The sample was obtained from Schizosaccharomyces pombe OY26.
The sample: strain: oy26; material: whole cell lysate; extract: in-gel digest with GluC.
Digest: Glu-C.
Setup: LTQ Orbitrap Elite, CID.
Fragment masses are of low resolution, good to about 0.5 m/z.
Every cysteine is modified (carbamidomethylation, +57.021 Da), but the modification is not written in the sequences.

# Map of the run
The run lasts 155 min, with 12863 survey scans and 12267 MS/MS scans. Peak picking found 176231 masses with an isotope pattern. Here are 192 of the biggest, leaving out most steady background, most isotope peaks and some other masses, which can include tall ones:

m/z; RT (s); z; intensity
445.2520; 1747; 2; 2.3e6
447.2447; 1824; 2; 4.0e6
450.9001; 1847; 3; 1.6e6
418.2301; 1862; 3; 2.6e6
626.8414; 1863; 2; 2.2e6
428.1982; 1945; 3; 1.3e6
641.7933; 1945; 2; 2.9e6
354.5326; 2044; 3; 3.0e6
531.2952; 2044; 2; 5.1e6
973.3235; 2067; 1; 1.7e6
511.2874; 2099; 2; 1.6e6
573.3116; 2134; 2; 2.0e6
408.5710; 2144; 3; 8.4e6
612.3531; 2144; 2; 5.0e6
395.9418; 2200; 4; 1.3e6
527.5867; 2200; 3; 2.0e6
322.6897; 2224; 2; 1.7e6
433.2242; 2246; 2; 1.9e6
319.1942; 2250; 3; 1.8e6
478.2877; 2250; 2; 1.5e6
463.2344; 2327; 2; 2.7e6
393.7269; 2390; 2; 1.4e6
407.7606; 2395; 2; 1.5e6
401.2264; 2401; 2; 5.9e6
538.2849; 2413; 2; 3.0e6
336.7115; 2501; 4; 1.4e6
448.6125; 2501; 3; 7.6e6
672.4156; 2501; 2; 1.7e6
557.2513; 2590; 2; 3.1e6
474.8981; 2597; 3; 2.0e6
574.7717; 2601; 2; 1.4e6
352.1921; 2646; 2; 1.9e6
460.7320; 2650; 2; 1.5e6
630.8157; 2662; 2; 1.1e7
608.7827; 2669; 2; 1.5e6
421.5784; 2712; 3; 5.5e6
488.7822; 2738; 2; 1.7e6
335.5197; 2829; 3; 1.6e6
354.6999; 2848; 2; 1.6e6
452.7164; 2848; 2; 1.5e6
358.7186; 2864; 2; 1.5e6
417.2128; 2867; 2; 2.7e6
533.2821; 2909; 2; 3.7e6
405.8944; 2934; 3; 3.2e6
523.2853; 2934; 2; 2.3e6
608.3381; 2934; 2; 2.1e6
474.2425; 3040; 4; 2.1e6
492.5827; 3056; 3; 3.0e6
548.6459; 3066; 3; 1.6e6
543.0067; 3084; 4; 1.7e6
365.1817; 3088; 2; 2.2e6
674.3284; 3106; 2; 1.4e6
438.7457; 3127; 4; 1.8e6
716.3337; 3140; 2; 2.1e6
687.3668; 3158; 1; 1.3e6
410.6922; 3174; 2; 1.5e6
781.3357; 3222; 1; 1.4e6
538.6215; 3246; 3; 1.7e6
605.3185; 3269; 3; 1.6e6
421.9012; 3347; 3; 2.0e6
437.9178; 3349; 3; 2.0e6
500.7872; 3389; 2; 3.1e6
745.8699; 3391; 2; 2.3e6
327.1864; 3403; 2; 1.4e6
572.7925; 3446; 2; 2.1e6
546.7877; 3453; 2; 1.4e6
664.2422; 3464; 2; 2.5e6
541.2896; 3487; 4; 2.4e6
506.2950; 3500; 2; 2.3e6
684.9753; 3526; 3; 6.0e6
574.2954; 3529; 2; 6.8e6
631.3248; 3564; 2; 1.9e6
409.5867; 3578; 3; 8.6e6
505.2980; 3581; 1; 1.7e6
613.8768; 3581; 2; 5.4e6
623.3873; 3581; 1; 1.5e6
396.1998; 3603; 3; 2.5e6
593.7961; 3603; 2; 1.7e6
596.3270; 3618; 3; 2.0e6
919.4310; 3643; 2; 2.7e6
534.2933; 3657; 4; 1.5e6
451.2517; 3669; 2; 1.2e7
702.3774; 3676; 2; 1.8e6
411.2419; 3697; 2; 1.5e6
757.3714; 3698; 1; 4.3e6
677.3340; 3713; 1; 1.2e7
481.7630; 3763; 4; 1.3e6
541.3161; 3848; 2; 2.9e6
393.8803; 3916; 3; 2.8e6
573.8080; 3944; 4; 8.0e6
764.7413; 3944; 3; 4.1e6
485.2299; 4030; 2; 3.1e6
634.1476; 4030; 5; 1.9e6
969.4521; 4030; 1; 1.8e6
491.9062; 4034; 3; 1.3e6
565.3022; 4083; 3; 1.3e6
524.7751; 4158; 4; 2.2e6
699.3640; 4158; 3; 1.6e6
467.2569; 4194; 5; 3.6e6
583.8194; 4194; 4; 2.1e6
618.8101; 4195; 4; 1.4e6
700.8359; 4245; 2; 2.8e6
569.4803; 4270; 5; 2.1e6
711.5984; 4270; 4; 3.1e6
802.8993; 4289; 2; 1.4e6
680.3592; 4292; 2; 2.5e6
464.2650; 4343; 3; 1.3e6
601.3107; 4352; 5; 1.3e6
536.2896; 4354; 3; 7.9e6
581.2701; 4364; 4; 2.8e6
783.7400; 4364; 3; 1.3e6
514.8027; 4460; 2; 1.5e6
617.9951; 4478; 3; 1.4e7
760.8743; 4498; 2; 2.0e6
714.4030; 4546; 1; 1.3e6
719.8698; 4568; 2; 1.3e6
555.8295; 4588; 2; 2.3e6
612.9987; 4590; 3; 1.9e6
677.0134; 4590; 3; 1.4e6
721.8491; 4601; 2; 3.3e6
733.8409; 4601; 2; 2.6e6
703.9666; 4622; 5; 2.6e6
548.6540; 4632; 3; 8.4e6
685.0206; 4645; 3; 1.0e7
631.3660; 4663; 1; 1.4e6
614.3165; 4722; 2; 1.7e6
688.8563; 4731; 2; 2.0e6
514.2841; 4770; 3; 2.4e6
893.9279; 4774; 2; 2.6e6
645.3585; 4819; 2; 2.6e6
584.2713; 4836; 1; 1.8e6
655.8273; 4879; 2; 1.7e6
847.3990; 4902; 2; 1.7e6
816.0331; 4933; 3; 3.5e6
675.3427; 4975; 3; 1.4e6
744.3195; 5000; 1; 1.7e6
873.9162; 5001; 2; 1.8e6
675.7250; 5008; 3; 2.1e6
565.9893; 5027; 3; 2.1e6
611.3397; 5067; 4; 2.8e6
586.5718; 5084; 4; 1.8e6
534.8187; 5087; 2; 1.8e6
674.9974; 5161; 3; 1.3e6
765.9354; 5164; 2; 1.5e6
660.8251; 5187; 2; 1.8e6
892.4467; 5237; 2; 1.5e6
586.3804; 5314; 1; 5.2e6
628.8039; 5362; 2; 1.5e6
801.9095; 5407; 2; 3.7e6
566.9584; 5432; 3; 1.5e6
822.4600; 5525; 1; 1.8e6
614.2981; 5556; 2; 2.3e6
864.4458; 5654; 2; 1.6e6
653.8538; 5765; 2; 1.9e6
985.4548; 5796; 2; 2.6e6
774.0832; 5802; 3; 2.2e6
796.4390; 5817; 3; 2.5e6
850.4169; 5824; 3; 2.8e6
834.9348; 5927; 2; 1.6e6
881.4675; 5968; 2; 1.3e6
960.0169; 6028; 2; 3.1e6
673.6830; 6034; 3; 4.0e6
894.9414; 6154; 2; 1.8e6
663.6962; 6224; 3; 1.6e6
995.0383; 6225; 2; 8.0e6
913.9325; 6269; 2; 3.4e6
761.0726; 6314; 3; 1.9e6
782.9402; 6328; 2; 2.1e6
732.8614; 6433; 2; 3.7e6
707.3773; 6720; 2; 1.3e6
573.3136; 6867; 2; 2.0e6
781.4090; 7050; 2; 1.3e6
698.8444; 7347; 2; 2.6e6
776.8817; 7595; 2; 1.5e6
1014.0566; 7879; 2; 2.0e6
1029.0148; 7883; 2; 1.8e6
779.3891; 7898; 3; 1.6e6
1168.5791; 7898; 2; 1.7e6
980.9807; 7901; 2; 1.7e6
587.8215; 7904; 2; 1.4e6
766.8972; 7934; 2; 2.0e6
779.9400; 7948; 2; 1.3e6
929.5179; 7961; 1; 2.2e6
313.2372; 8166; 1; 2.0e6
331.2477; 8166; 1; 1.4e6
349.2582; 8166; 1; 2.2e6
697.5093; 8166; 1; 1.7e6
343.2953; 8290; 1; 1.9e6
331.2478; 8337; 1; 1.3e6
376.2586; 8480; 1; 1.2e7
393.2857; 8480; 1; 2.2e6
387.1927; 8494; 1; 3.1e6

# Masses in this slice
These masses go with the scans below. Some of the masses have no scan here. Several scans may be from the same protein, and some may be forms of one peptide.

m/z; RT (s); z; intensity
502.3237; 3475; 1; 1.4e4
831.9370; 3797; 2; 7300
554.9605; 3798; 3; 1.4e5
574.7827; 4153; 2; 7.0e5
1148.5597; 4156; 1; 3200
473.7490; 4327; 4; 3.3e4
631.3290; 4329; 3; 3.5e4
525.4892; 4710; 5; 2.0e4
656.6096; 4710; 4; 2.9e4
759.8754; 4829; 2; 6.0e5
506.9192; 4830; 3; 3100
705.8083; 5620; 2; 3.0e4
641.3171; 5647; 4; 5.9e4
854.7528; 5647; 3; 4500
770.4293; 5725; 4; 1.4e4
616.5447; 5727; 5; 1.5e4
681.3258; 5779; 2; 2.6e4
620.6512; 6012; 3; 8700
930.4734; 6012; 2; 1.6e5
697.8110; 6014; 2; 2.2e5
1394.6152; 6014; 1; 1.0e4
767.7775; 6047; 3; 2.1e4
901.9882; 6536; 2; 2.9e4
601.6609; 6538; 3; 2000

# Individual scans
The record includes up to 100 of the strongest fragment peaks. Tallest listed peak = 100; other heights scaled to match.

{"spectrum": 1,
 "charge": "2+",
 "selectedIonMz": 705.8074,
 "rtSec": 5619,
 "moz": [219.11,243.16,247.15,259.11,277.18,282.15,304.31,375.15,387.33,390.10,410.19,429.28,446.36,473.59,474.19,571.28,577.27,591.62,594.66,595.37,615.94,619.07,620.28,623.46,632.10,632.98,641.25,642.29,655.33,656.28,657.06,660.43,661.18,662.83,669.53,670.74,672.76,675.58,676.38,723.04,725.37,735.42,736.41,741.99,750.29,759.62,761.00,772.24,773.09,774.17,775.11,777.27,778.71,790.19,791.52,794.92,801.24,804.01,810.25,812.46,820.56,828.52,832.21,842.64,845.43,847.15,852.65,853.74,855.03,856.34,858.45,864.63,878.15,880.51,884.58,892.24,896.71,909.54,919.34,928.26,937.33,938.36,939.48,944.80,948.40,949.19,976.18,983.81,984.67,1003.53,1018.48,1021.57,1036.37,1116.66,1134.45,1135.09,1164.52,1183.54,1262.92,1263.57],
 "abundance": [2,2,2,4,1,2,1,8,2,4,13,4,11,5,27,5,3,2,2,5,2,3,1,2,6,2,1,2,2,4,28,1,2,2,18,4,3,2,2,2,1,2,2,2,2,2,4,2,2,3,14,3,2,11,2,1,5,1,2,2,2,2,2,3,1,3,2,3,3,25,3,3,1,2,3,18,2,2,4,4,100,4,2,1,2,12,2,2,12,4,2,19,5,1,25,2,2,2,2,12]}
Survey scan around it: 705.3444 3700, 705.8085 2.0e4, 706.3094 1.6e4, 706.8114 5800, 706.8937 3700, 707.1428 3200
Rank 1: AGVM(ox)VPDDGYLEE
Estimated confidence: 0.99
From: Ornithine aminotransferase car2 (car2, Q9P7L5)
Assigned peaks: 390.10: y3, 937.33: y8, 1036.37: y9, 375.15: b4, 474.19: b5, 571.28: b6, 801.24: b8, 858.45: b9, 1021.57: b10, 1134.45: b11, 1263.57: b12, 259.11: y2-H2O, 919.34: y8-H2O, 938.36: y8 isotope

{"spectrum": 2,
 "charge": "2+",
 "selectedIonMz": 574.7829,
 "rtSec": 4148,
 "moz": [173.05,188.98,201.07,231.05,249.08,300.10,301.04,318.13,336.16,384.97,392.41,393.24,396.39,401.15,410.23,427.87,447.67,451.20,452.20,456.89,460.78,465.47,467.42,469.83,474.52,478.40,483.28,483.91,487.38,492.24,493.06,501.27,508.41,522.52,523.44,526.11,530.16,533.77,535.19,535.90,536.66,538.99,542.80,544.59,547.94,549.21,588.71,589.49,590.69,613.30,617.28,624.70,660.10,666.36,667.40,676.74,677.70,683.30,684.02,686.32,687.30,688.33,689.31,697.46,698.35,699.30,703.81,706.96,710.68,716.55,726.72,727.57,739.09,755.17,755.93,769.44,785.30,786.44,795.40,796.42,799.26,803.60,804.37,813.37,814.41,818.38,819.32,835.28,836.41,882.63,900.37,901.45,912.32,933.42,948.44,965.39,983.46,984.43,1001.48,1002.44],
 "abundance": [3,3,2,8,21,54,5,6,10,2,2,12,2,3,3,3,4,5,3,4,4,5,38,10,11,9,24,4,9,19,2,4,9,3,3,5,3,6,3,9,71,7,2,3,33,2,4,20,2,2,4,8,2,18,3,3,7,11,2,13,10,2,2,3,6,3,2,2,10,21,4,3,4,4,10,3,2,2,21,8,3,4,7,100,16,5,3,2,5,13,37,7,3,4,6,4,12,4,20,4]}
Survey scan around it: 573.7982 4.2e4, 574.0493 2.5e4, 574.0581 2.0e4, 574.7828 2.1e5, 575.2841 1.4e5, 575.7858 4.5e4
Rank 1: SLLHNTFSTE
Estimated confidence: 0.99
From: Ornithine aminotransferase car2 (car2, Q9P7L5)
Assigned peaks: 249.08: y2, 336.16: y3, 483.28: y4, 698.35: y6, 835.28: y7, 948.44: y8, 201.07: b2, 451.20: b4, 666.36: b6, 813.37: b7, 900.37: b8, 1001.48: b9, 231.05: y2-H2O, 318.13: y3-H2O, 795.40: b7-H2O, 983.46: b9-H2O, 173.05: a2, 667.40: b6 isotope, 699.30: y6 isotope, 814.41: b7 isotope, 901.45: b8 isotope, 1002.44: b9 isotope

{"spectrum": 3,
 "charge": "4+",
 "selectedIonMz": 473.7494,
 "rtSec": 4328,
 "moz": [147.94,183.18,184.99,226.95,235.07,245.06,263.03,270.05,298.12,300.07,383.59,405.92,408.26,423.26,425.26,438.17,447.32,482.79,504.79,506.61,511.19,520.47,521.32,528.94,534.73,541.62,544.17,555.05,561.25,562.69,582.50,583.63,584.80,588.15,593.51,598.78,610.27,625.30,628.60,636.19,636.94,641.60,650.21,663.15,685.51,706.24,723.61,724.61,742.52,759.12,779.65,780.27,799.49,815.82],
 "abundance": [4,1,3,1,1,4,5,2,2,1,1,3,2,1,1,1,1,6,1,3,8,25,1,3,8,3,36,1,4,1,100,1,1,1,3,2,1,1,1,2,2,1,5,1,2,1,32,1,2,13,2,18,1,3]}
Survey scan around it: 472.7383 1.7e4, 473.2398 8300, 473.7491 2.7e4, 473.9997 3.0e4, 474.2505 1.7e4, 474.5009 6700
Rank 1: AYKLCKAHNVLFIADE
Estimated confidence: 0.99
From: Ornithine aminotransferase car2 (car2, Q9P7L5)
Assigned peaks: 147.94: y1, 263.03: y2, 593.51: b10++, 723.61: b12++, 780.27: b13++, 582.50: b15+++, 245.06: y2-H2O, 534.73: b9-H2O++, 520.47: b13+++ or y9-H2O++, 544.17: b9++ or b14+++

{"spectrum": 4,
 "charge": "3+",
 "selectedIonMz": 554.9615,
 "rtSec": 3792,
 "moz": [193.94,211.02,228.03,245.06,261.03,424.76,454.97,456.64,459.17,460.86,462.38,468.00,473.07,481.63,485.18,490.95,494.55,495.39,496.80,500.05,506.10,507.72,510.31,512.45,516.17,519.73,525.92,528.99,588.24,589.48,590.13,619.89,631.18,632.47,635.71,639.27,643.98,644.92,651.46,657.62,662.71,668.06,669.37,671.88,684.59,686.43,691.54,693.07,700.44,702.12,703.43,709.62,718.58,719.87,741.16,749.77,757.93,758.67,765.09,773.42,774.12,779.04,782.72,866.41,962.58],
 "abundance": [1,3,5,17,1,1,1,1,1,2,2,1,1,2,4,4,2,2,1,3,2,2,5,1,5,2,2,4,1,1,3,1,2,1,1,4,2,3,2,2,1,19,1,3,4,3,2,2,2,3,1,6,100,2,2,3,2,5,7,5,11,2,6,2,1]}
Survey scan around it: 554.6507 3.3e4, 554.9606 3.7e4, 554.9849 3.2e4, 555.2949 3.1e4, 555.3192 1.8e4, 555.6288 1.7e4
Rank 1: VQTGVARTGKMLCIE
Estimated confidence: 0.99
From: Ornithine aminotransferase car2 (car2, Q9P7L5)
Assigned peaks: 639.27: y11++, 668.06: y12++, 718.58: y13++, 228.03: b2, 485.18: b5, 702.12: b13++, 758.67: b14++, 211.02: b2-NH3

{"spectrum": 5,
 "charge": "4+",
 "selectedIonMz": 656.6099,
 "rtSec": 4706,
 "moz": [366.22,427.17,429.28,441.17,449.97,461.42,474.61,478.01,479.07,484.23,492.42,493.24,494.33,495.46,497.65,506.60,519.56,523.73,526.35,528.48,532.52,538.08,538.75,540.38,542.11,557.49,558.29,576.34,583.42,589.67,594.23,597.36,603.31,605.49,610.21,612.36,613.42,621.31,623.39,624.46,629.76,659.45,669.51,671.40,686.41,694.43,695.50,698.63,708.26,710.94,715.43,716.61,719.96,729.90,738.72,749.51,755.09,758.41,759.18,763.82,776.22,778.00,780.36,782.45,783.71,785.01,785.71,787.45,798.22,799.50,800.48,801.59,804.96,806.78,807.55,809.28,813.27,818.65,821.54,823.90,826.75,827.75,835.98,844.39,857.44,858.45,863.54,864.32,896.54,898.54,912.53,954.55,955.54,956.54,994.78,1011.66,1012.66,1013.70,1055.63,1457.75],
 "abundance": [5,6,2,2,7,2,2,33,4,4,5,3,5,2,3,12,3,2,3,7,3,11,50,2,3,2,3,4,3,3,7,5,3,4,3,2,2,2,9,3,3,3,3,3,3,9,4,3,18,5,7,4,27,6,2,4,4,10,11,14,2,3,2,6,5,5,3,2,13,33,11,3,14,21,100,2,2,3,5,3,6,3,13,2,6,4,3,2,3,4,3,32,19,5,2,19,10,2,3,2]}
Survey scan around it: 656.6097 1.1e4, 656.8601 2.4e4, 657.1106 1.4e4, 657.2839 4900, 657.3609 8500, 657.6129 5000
Rank 1: VIKKSLNDLPTIDMTPYAEKPIH
Estimated confidence: 0.99
From: Ornithine aminotransferase car2 (car2, Q9P7L5)
Assigned peaks: 366.22: y3, 494.33: y4, 623.39: y5, 694.43: y6, 857.44: y7, 954.55: y8, 478.01: y8++, 1055.63: y9, 708.26: y12++, 758.41: y13++, 806.78: y14++, 538.75: y14+++, 863.54: y15++, 669.51: b6, 898.54: b8, 1011.66: b9, 506.60: b9++, 495.46: y4 isotope, 624.46: y5 isotope, 695.50: y6 isotope, 858.45: y7 isotope, 955.54: y8 isotope, 1012.66: b9 isotope

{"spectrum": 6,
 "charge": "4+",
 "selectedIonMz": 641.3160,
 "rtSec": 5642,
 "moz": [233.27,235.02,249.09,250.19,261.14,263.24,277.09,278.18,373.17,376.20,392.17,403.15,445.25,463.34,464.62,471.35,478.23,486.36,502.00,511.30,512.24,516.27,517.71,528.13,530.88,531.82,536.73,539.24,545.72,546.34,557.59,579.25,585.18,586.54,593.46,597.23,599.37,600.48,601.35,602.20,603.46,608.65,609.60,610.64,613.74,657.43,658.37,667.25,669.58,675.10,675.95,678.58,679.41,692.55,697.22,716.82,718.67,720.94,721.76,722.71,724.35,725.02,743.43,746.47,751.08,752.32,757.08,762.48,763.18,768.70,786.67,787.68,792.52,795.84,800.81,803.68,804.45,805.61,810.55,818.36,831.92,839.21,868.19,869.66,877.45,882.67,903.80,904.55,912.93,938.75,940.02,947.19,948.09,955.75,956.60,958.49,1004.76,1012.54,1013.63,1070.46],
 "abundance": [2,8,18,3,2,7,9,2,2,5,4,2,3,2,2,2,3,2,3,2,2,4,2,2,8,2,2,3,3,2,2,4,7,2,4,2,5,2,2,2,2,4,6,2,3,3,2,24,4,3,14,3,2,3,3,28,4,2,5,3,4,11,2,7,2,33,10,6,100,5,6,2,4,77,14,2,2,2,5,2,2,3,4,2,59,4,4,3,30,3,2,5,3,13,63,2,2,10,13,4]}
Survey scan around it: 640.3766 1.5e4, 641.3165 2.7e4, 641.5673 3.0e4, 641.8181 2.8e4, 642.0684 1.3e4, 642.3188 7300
Rank 1: YLDFLSAYSAVNQGHCHPKIIE
Estimated confidence: 0.99
From: Ornithine aminotransferase car2 (car2, Q9P7L5)
Assigned peaks: 599.37: y5, 667.25: y11++, 716.82: y12++, 752.32: y13++, 795.84: y14++, 912.93: y16++, 1012.54: y18++, 763.18: y20+++, 800.81: y21+++, 277.09: b2, 392.17: b3, 539.24: b4, 249.09: a2, 530.88: y14+++ or b9++, 600.48: y5 isotope

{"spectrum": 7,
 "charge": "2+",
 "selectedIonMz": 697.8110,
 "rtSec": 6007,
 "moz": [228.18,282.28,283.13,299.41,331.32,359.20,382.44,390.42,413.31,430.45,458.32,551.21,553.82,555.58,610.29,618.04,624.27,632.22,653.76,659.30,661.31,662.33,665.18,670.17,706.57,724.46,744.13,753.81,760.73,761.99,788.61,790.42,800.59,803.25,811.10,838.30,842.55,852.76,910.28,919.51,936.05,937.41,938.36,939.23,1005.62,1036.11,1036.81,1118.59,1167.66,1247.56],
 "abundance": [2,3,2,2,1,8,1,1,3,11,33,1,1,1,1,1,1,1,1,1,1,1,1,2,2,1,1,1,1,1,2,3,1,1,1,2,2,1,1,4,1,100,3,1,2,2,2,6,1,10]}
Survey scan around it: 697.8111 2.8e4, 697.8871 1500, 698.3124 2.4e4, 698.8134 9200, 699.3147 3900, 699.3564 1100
Against scan 1, the neutral mass is about 15.99 Da lighter. Recurring here: scan 1's y8. Moved by the same mass: scan 1's b4 to 359.20, b5 to 458.32, b11 to 1118.59, b12 to 1247.56.
Rank 1: AGVMVPDDGYLEE
Estimated confidence: 0.99
From: Ornithine aminotransferase car2 (car2, Q9P7L5)
Assigned peaks: 937.41: y8, 359.20: b4, 458.32: b5, 1118.59: b11, 1247.56: b12, 919.51: y8-H2O, 430.45: a5, 938.36: y8 isotope

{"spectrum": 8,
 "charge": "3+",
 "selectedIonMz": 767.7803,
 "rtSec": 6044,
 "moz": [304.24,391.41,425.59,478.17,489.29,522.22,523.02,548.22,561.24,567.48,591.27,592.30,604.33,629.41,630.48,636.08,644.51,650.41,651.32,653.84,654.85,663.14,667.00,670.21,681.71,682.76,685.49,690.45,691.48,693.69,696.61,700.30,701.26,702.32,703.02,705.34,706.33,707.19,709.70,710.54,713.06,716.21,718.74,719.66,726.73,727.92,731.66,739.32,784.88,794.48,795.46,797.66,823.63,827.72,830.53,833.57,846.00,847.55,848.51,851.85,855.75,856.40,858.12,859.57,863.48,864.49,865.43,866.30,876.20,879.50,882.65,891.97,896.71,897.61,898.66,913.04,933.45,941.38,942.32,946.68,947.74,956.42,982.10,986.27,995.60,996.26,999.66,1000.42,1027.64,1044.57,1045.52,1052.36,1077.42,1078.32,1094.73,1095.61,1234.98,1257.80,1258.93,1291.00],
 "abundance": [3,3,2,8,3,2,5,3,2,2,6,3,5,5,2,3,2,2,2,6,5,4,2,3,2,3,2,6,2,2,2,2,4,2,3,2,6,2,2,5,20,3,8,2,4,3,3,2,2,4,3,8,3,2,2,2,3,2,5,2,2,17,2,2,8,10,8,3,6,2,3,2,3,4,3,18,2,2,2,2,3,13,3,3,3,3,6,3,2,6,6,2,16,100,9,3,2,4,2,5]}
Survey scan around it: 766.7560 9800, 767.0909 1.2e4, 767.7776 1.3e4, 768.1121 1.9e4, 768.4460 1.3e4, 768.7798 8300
Rank 1: VVILGKAISGGVYPVSAVLSSRE
Estimated confidence: 0.99
From: Ornithine aminotransferase car2 (car2, Q9P7L5)
Assigned peaks: 304.24: y2, 478.17: y4, 591.27: y5, 690.45: y6, 848.51: y8, 1044.57: y10, 604.33: y11++, 653.84: y12++, 794.48: b8, 1094.73: b12, 1257.80: b13, 629.41: b13++, 856.40: b18++, 913.04: b19++, 956.42: b20++, 999.66: b21++, 1077.42: b22++, 864.49: b9-NH3, 713.06: b22-H2O+++ or b22-NH3+++, 592.30: y5 isotope, 691.48: y6 isotope, 1095.61: b12 isotope, 1258.93: b13 isotope

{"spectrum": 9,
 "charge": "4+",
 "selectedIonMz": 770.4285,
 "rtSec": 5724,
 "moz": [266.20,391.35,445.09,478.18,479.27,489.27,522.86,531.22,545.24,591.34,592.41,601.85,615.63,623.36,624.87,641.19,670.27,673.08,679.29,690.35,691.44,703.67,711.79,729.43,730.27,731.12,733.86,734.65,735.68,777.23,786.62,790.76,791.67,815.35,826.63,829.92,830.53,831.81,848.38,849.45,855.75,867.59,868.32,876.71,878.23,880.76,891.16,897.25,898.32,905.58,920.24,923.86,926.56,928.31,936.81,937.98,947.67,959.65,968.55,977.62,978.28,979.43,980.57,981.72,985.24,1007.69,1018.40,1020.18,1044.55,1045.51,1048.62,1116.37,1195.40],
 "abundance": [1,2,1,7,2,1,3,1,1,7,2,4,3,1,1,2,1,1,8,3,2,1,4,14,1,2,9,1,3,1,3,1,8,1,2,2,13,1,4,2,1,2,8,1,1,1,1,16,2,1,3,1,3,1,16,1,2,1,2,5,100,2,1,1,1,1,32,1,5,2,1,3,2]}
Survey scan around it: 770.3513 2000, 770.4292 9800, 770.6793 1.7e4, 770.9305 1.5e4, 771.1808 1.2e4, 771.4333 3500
Compared with scan 8, this peptide measures about 777.37 Da heavier. The peaks in common include scan 8's y4, y5, y6, y8 and y10. Shifted by that mass, divided by the ion's charge: that scan's b13++ to 1018.40 (b20++ here).
Rank 1: HSNVKPDVVILGKAISGGVYPVSAVLSSRE
Estimated confidence: 0.99
From: Ornithine aminotransferase car2 (car2, Q9P7L5)
Assigned peaks: 478.18: y4, 591.34: y5, 690.35: y6, 848.38: y8, 1044.55: y10, 522.86: y10++, 601.85: b11++, 786.62: b15++, 829.92: b16++, 936.81: b19++, 1018.40: b20++, 679.29: b20+++, 1116.37: b22++, 897.25: b27+++, 978.28: b29+++, 479.27: y4 isotope, 592.41: y5 isotope, 849.45: y8 isotope, 1045.51: y10 isotope

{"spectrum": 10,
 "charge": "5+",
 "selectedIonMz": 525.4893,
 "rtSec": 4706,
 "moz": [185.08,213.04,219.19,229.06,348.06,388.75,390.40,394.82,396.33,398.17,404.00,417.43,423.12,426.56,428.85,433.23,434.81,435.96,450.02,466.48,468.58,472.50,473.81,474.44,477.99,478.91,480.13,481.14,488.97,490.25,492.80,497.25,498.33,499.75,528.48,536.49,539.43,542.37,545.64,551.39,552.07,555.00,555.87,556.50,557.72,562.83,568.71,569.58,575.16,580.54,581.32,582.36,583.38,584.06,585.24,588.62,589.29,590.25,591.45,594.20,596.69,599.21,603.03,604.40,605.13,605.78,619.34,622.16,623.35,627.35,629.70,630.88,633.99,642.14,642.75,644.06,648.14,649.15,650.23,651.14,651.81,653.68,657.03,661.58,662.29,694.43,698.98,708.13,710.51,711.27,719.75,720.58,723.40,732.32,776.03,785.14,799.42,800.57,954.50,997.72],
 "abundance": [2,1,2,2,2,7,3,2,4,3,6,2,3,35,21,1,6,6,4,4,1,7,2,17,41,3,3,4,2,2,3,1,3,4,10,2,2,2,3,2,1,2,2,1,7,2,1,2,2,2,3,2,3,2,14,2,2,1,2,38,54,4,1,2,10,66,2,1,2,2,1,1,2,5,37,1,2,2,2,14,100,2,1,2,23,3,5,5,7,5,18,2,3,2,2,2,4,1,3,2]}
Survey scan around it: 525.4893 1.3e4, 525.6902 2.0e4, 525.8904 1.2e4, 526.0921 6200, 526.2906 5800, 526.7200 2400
Same neutral mass as scan 5, at another charge and at about the same time. Recurring here: scan 5's y6, y8 and y8++.
Rank 1: VIKKSLNDLPTIDMTPYAEKPIH
Estimated confidence: 0.99
From: Ornithine aminotransferase car2 (car2, Q9P7L5)
Assigned peaks: 694.43: y6, 954.50: y8, 477.99: y8++, 594.20: y10++, 651.81: y11++, 605.78: b11++, 662.29: b12++, 719.75: b13++, 474.44: b13-NH3+++ or b13-H2O+++, 528.48: y9++ or a5

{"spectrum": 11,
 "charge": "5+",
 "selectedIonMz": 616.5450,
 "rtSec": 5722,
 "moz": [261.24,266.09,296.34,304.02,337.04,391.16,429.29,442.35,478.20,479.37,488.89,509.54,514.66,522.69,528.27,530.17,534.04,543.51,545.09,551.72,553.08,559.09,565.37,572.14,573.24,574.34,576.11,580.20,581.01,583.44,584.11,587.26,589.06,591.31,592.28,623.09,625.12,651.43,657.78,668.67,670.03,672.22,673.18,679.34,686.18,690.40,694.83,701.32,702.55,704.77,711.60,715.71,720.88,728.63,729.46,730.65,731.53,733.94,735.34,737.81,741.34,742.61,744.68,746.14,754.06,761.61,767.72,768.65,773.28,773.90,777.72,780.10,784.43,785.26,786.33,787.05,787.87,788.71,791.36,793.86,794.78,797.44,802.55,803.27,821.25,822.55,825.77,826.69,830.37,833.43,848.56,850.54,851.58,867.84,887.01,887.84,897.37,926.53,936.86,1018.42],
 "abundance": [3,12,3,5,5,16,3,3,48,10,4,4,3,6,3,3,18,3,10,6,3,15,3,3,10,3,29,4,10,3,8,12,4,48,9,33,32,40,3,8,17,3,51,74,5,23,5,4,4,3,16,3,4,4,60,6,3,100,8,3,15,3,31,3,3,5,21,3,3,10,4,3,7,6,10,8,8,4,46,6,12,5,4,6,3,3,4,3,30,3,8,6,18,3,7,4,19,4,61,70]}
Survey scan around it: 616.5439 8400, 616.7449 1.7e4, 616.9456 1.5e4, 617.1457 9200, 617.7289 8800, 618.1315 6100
The same neutral mass as scan 9, in a different charge state and at about the same time. The peaks in common include scan 9's b15++, b19++, b20++, b20+++, y4, y5, y6 and y8.
Rank 1: HSNVKPDVVILGKAISGGVYPVSAVLSSRE
Estimated confidence: 0.98
From: Ornithine aminotransferase car2 (car2, Q9P7L5)
Assigned peaks: 391.16: y3, 478.20: y4, 591.31: y5, 690.40: y6, 848.56: y8, 786.33: b15++, 936.86: b19++, 625.12: b19+++, 1018.42: b20++, 679.34: b20+++, 744.68: b22+++, 573.24: y5-H2O, 479.37: y4 isotope, 592.28: y5 isotope

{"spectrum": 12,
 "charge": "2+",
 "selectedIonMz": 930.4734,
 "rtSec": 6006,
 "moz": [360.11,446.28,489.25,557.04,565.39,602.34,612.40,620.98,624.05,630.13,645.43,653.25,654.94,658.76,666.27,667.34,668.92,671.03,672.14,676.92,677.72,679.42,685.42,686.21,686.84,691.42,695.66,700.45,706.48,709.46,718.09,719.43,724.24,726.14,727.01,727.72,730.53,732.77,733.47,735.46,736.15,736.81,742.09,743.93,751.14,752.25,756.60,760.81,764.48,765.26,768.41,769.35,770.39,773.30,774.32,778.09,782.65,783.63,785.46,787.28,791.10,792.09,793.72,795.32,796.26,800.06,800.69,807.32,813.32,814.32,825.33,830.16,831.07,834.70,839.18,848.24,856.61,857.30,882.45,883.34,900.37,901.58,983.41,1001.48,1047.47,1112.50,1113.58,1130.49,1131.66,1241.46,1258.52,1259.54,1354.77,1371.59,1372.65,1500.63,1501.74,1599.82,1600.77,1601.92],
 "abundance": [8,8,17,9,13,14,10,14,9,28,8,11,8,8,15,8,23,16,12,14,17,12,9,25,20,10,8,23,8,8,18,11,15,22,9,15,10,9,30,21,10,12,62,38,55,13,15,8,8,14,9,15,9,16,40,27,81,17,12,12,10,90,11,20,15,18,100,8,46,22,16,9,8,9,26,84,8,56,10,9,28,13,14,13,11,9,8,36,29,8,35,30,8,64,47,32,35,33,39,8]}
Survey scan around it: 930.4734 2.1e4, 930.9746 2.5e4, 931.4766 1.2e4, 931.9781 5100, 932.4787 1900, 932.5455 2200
Against scan 2, the neutral mass is about 711.38 Da heavier. Recurring here: that scan's b6, b7, b8 and b9. Shifted by that mass: scan 2's y3 to 1047.47 (y9 here).
Rank 1: SLLHNTFSTEQIEVLE
Estimated confidence: 0.99
From: Ornithine aminotransferase car2 (car2, Q9P7L5)
Assigned peaks: 360.11: y3, 489.25: y4, 602.34: y5, 1047.47: y9, 774.32: y13++, 666.27: b6, 813.32: b7, 900.37: b8, 1001.48: b9, 1130.49: b10, 1258.52: b11, 1371.59: b12, 1500.63: b13, 1599.82: b14, 795.32: b7-H2O, 882.45: b8-H2O, 983.41: b9-H2O, 1112.50: b10-H2O, 1241.46: b11-NH3, 667.34: b6 isotope, 814.32: b7 isotope, 1131.66: b10 isotope, 1259.54: b11 isotope, 1372.65: b12 isotope, 1501.74: b13 isotope, 1600.77: b14 isotope

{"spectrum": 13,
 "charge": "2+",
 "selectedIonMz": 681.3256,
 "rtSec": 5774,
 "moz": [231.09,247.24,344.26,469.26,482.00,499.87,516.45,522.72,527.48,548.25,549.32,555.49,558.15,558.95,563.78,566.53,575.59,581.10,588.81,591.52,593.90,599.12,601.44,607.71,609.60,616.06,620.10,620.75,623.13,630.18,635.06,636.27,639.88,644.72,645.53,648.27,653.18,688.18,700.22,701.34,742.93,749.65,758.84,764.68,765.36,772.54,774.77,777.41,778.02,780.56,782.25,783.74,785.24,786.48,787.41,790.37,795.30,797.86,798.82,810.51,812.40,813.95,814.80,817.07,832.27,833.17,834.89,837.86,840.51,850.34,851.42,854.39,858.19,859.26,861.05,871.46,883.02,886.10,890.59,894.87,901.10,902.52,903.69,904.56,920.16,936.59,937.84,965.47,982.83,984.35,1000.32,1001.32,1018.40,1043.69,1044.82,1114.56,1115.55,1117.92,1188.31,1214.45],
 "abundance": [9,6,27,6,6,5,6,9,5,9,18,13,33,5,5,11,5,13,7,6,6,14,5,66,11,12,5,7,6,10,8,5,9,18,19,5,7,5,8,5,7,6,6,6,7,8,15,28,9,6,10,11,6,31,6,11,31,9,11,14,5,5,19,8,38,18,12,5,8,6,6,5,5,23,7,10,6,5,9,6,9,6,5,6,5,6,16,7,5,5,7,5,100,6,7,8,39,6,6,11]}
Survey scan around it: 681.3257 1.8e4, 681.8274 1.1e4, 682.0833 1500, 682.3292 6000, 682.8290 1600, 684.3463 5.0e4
Rank 1: MVIPMNTGAEAVE
Estimated confidence: 0.99
From: Ornithine aminotransferase car2 (car2, Q9P7L5)
Assigned peaks: 247.24: y2, 790.37: y8, 1018.40: y10, 231.09: b2, 344.26: b3, 1115.55: b11, 1214.45: b12, 1114.56: y11-NH3

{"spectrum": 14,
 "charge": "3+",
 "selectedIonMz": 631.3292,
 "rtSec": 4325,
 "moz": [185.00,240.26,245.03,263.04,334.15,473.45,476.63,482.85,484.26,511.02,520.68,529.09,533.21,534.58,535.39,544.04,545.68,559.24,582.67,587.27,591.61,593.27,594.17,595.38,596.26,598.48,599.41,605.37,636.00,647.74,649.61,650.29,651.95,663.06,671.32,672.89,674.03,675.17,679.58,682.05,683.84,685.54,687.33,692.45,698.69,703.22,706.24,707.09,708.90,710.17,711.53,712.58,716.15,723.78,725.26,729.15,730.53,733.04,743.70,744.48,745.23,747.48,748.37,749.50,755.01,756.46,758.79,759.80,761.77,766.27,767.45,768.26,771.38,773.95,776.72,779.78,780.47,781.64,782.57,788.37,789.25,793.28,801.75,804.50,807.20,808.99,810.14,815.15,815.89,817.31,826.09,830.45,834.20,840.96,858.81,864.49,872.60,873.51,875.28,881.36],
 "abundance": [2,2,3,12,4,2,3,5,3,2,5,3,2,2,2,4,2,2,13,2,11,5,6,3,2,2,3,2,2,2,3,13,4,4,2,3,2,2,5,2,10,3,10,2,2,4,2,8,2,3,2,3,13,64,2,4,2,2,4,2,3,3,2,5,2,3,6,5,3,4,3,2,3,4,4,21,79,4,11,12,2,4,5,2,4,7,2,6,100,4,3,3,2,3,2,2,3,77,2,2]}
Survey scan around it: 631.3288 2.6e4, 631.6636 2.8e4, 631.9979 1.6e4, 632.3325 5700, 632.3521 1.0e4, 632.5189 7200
Same neutral mass as scan 3, at another charge and at about the same time. Recurring here: scan 3's b12++, b13++, b15+++ and y2.
Rank 1: AYKLCKAHNVLFIADE
Estimated confidence: 0.99
From: Ornithine aminotransferase car2 (car2, Q9P7L5)
Assigned peaks: 263.04: y2, 334.15: y3, 594.17: y5, 707.09: y6, 650.29: b11++, 723.78: b12++, 779.78: b13++, 815.89: b14++, 582.67: b15+++, 788.37: y7-H2O, 789.25: y7-H2O isotope

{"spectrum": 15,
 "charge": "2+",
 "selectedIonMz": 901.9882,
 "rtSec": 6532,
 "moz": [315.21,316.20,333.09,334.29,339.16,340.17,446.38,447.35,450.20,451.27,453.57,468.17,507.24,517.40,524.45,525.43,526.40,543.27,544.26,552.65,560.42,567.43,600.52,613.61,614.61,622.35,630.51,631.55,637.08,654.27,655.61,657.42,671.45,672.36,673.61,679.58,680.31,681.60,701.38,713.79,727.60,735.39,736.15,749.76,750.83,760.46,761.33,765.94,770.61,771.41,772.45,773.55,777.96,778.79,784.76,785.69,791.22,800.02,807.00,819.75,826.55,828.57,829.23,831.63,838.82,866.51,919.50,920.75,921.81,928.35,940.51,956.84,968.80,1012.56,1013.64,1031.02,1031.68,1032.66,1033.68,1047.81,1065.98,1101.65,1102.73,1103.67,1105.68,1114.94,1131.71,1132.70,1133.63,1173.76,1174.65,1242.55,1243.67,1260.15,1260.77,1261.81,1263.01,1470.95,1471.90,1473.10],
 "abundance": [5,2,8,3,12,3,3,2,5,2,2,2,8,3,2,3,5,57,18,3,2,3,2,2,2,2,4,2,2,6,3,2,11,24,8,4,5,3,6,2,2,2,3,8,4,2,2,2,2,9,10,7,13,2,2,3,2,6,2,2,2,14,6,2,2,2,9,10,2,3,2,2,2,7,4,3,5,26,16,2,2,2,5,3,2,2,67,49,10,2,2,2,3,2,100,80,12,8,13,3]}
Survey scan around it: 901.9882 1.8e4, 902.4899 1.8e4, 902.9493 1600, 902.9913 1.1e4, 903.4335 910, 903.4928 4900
Rank 1: TFGPKVAAFLVEPIQGE
Estimated confidence: 0.99
From: Ornithine aminotransferase car2 (car2, Q9P7L5)
Assigned peaks: 333.09: y3, 446.38: y4, 543.27: y5, 672.36: y6, 771.41: y7, 1031.68: y9, 1102.73: y10, 1173.76: y11, 777.96: y15++, 630.51: b6, 701.38: b7, 772.45: b8, 919.50: b9, 1032.66: b10, 1131.71: b11, 1260.77: b12, 1470.95: b14, 828.57: b16++, 315.21: y3-H2O, 654.27: y6-H2O, 866.51: y8-H2O, 1243.67: b12-NH3, 544.26: y5 isotope, 773.55: b8 isotope, 1033.68: b10 isotope, 1132.70: b11 isotope, 1174.65: y11 isotope, 1261.81: b12 isotope

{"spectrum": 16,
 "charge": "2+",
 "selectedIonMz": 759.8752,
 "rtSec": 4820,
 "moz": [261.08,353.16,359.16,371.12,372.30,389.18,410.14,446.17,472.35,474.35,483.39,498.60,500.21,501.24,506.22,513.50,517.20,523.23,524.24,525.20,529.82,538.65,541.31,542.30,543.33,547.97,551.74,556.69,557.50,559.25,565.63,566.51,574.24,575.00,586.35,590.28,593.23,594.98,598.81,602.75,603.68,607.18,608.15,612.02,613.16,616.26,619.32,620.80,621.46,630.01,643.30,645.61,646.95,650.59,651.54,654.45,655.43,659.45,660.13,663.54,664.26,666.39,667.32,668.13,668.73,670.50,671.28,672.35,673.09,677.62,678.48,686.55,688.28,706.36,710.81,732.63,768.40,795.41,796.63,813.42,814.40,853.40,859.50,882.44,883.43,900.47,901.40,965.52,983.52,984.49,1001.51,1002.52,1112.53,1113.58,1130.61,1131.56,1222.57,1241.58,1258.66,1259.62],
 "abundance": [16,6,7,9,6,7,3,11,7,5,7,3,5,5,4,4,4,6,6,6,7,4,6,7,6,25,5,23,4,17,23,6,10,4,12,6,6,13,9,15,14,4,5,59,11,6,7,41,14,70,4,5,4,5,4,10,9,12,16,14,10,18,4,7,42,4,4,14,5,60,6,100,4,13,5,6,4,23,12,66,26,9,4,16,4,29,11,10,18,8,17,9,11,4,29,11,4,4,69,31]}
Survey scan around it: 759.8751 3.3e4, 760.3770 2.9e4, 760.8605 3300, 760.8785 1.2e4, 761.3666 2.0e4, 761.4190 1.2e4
Compared with scan 12, the neutral mass is about 341.20 Da lighter. The peaks in common include that scan's b6, b7, b8, b9, b10 and b11. Shifted by that mass: scan 12's y5 to 261.08 (y2 here), y9 to 706.36 (y6 here).
Rank 1: SLLHNTFSTEQIE
Estimated confidence: 0.99
From: Ornithine aminotransferase car2 (car2, Q9P7L5)
Assigned peaks: 261.08: y2, 389.18: y3, 619.32: y5, 706.36: y6, 853.40: y7, 660.13: y11++, 666.39: b6, 813.42: b7, 900.47: b8, 1001.51: b9, 1130.61: b10, 1258.66: b11, 630.01: b11++, 686.55: b12++, 371.12: y3-H2O, 500.21: y4-H2O, 688.28: y6-H2O, 795.41: b7-H2O, 882.44: b8-H2O, 983.52: b9-H2O, 1112.53: b10-H2O, 1241.58: b11-NH3, 667.32: b6 isotope, 814.40: b7 isotope, 901.40: b8 isotope, 1002.52: b9 isotope, 1131.56: b10 isotope, 1259.62: b11 isotope

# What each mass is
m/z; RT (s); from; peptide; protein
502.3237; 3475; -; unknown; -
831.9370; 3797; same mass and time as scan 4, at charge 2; VQTGVARTGKMLCIE; car2
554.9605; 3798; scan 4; VQTGVARTGKMLCIE; car2
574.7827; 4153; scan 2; SLLHNTFSTE; car2
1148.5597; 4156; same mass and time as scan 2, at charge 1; SLLHNTFSTE; car2
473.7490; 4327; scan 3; AYKLCKAHNVLFIADE; car2
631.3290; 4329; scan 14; AYKLCKAHNVLFIADE; car2
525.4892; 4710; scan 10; VIKKSLNDLPTIDMTPYAEKPIH; car2
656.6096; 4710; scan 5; VIKKSLNDLPTIDMTPYAEKPIH; car2
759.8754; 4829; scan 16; SLLHNTFSTEQIE; car2
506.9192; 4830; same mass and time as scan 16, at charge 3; SLLHNTFSTEQIE; car2
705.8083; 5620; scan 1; AGVM(ox)VPDDGYLEE; car2
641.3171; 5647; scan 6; YLDFLSAYSAVNQGHCHPKIIE; car2
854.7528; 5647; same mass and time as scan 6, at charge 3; YLDFLSAYSAVNQGHCHPKIIE; car2
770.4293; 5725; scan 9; HSNVKPDVVILGKAISGGVYPVSAVLSSRE; car2
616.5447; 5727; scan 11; HSNVKPDVVILGKAISGGVYPVSAVLSSRE; car2
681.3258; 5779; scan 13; MVIPMNTGAEAVE; car2
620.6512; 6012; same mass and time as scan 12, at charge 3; SLLHNTFSTEQIEVLE; car2
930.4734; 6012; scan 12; SLLHNTFSTEQIEVLE; car2
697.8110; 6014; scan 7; AGVMVPDDGYLEE; car2
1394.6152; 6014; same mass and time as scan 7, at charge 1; AGVMVPDDGYLEE; car2
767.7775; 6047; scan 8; VVILGKAISGGVYPVSAVLSSRE; car2
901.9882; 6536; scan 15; TFGPKVAAFLVEPIQGE; car2
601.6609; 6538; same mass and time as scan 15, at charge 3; TFGPKVAAFLVEPIQGE; car2

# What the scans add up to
- Scans 1, 2, 3, 4, 5, 6, 7, 8, 9, 10, 11, 12, 13, 14, 15 and 16: 12 peptides of Ornithine aminotransferase car2 (car2, Q9P7L5). These scans cover residues 5-20, 51-72, 108-120, 202-292 and 416-438 of its 438 residues.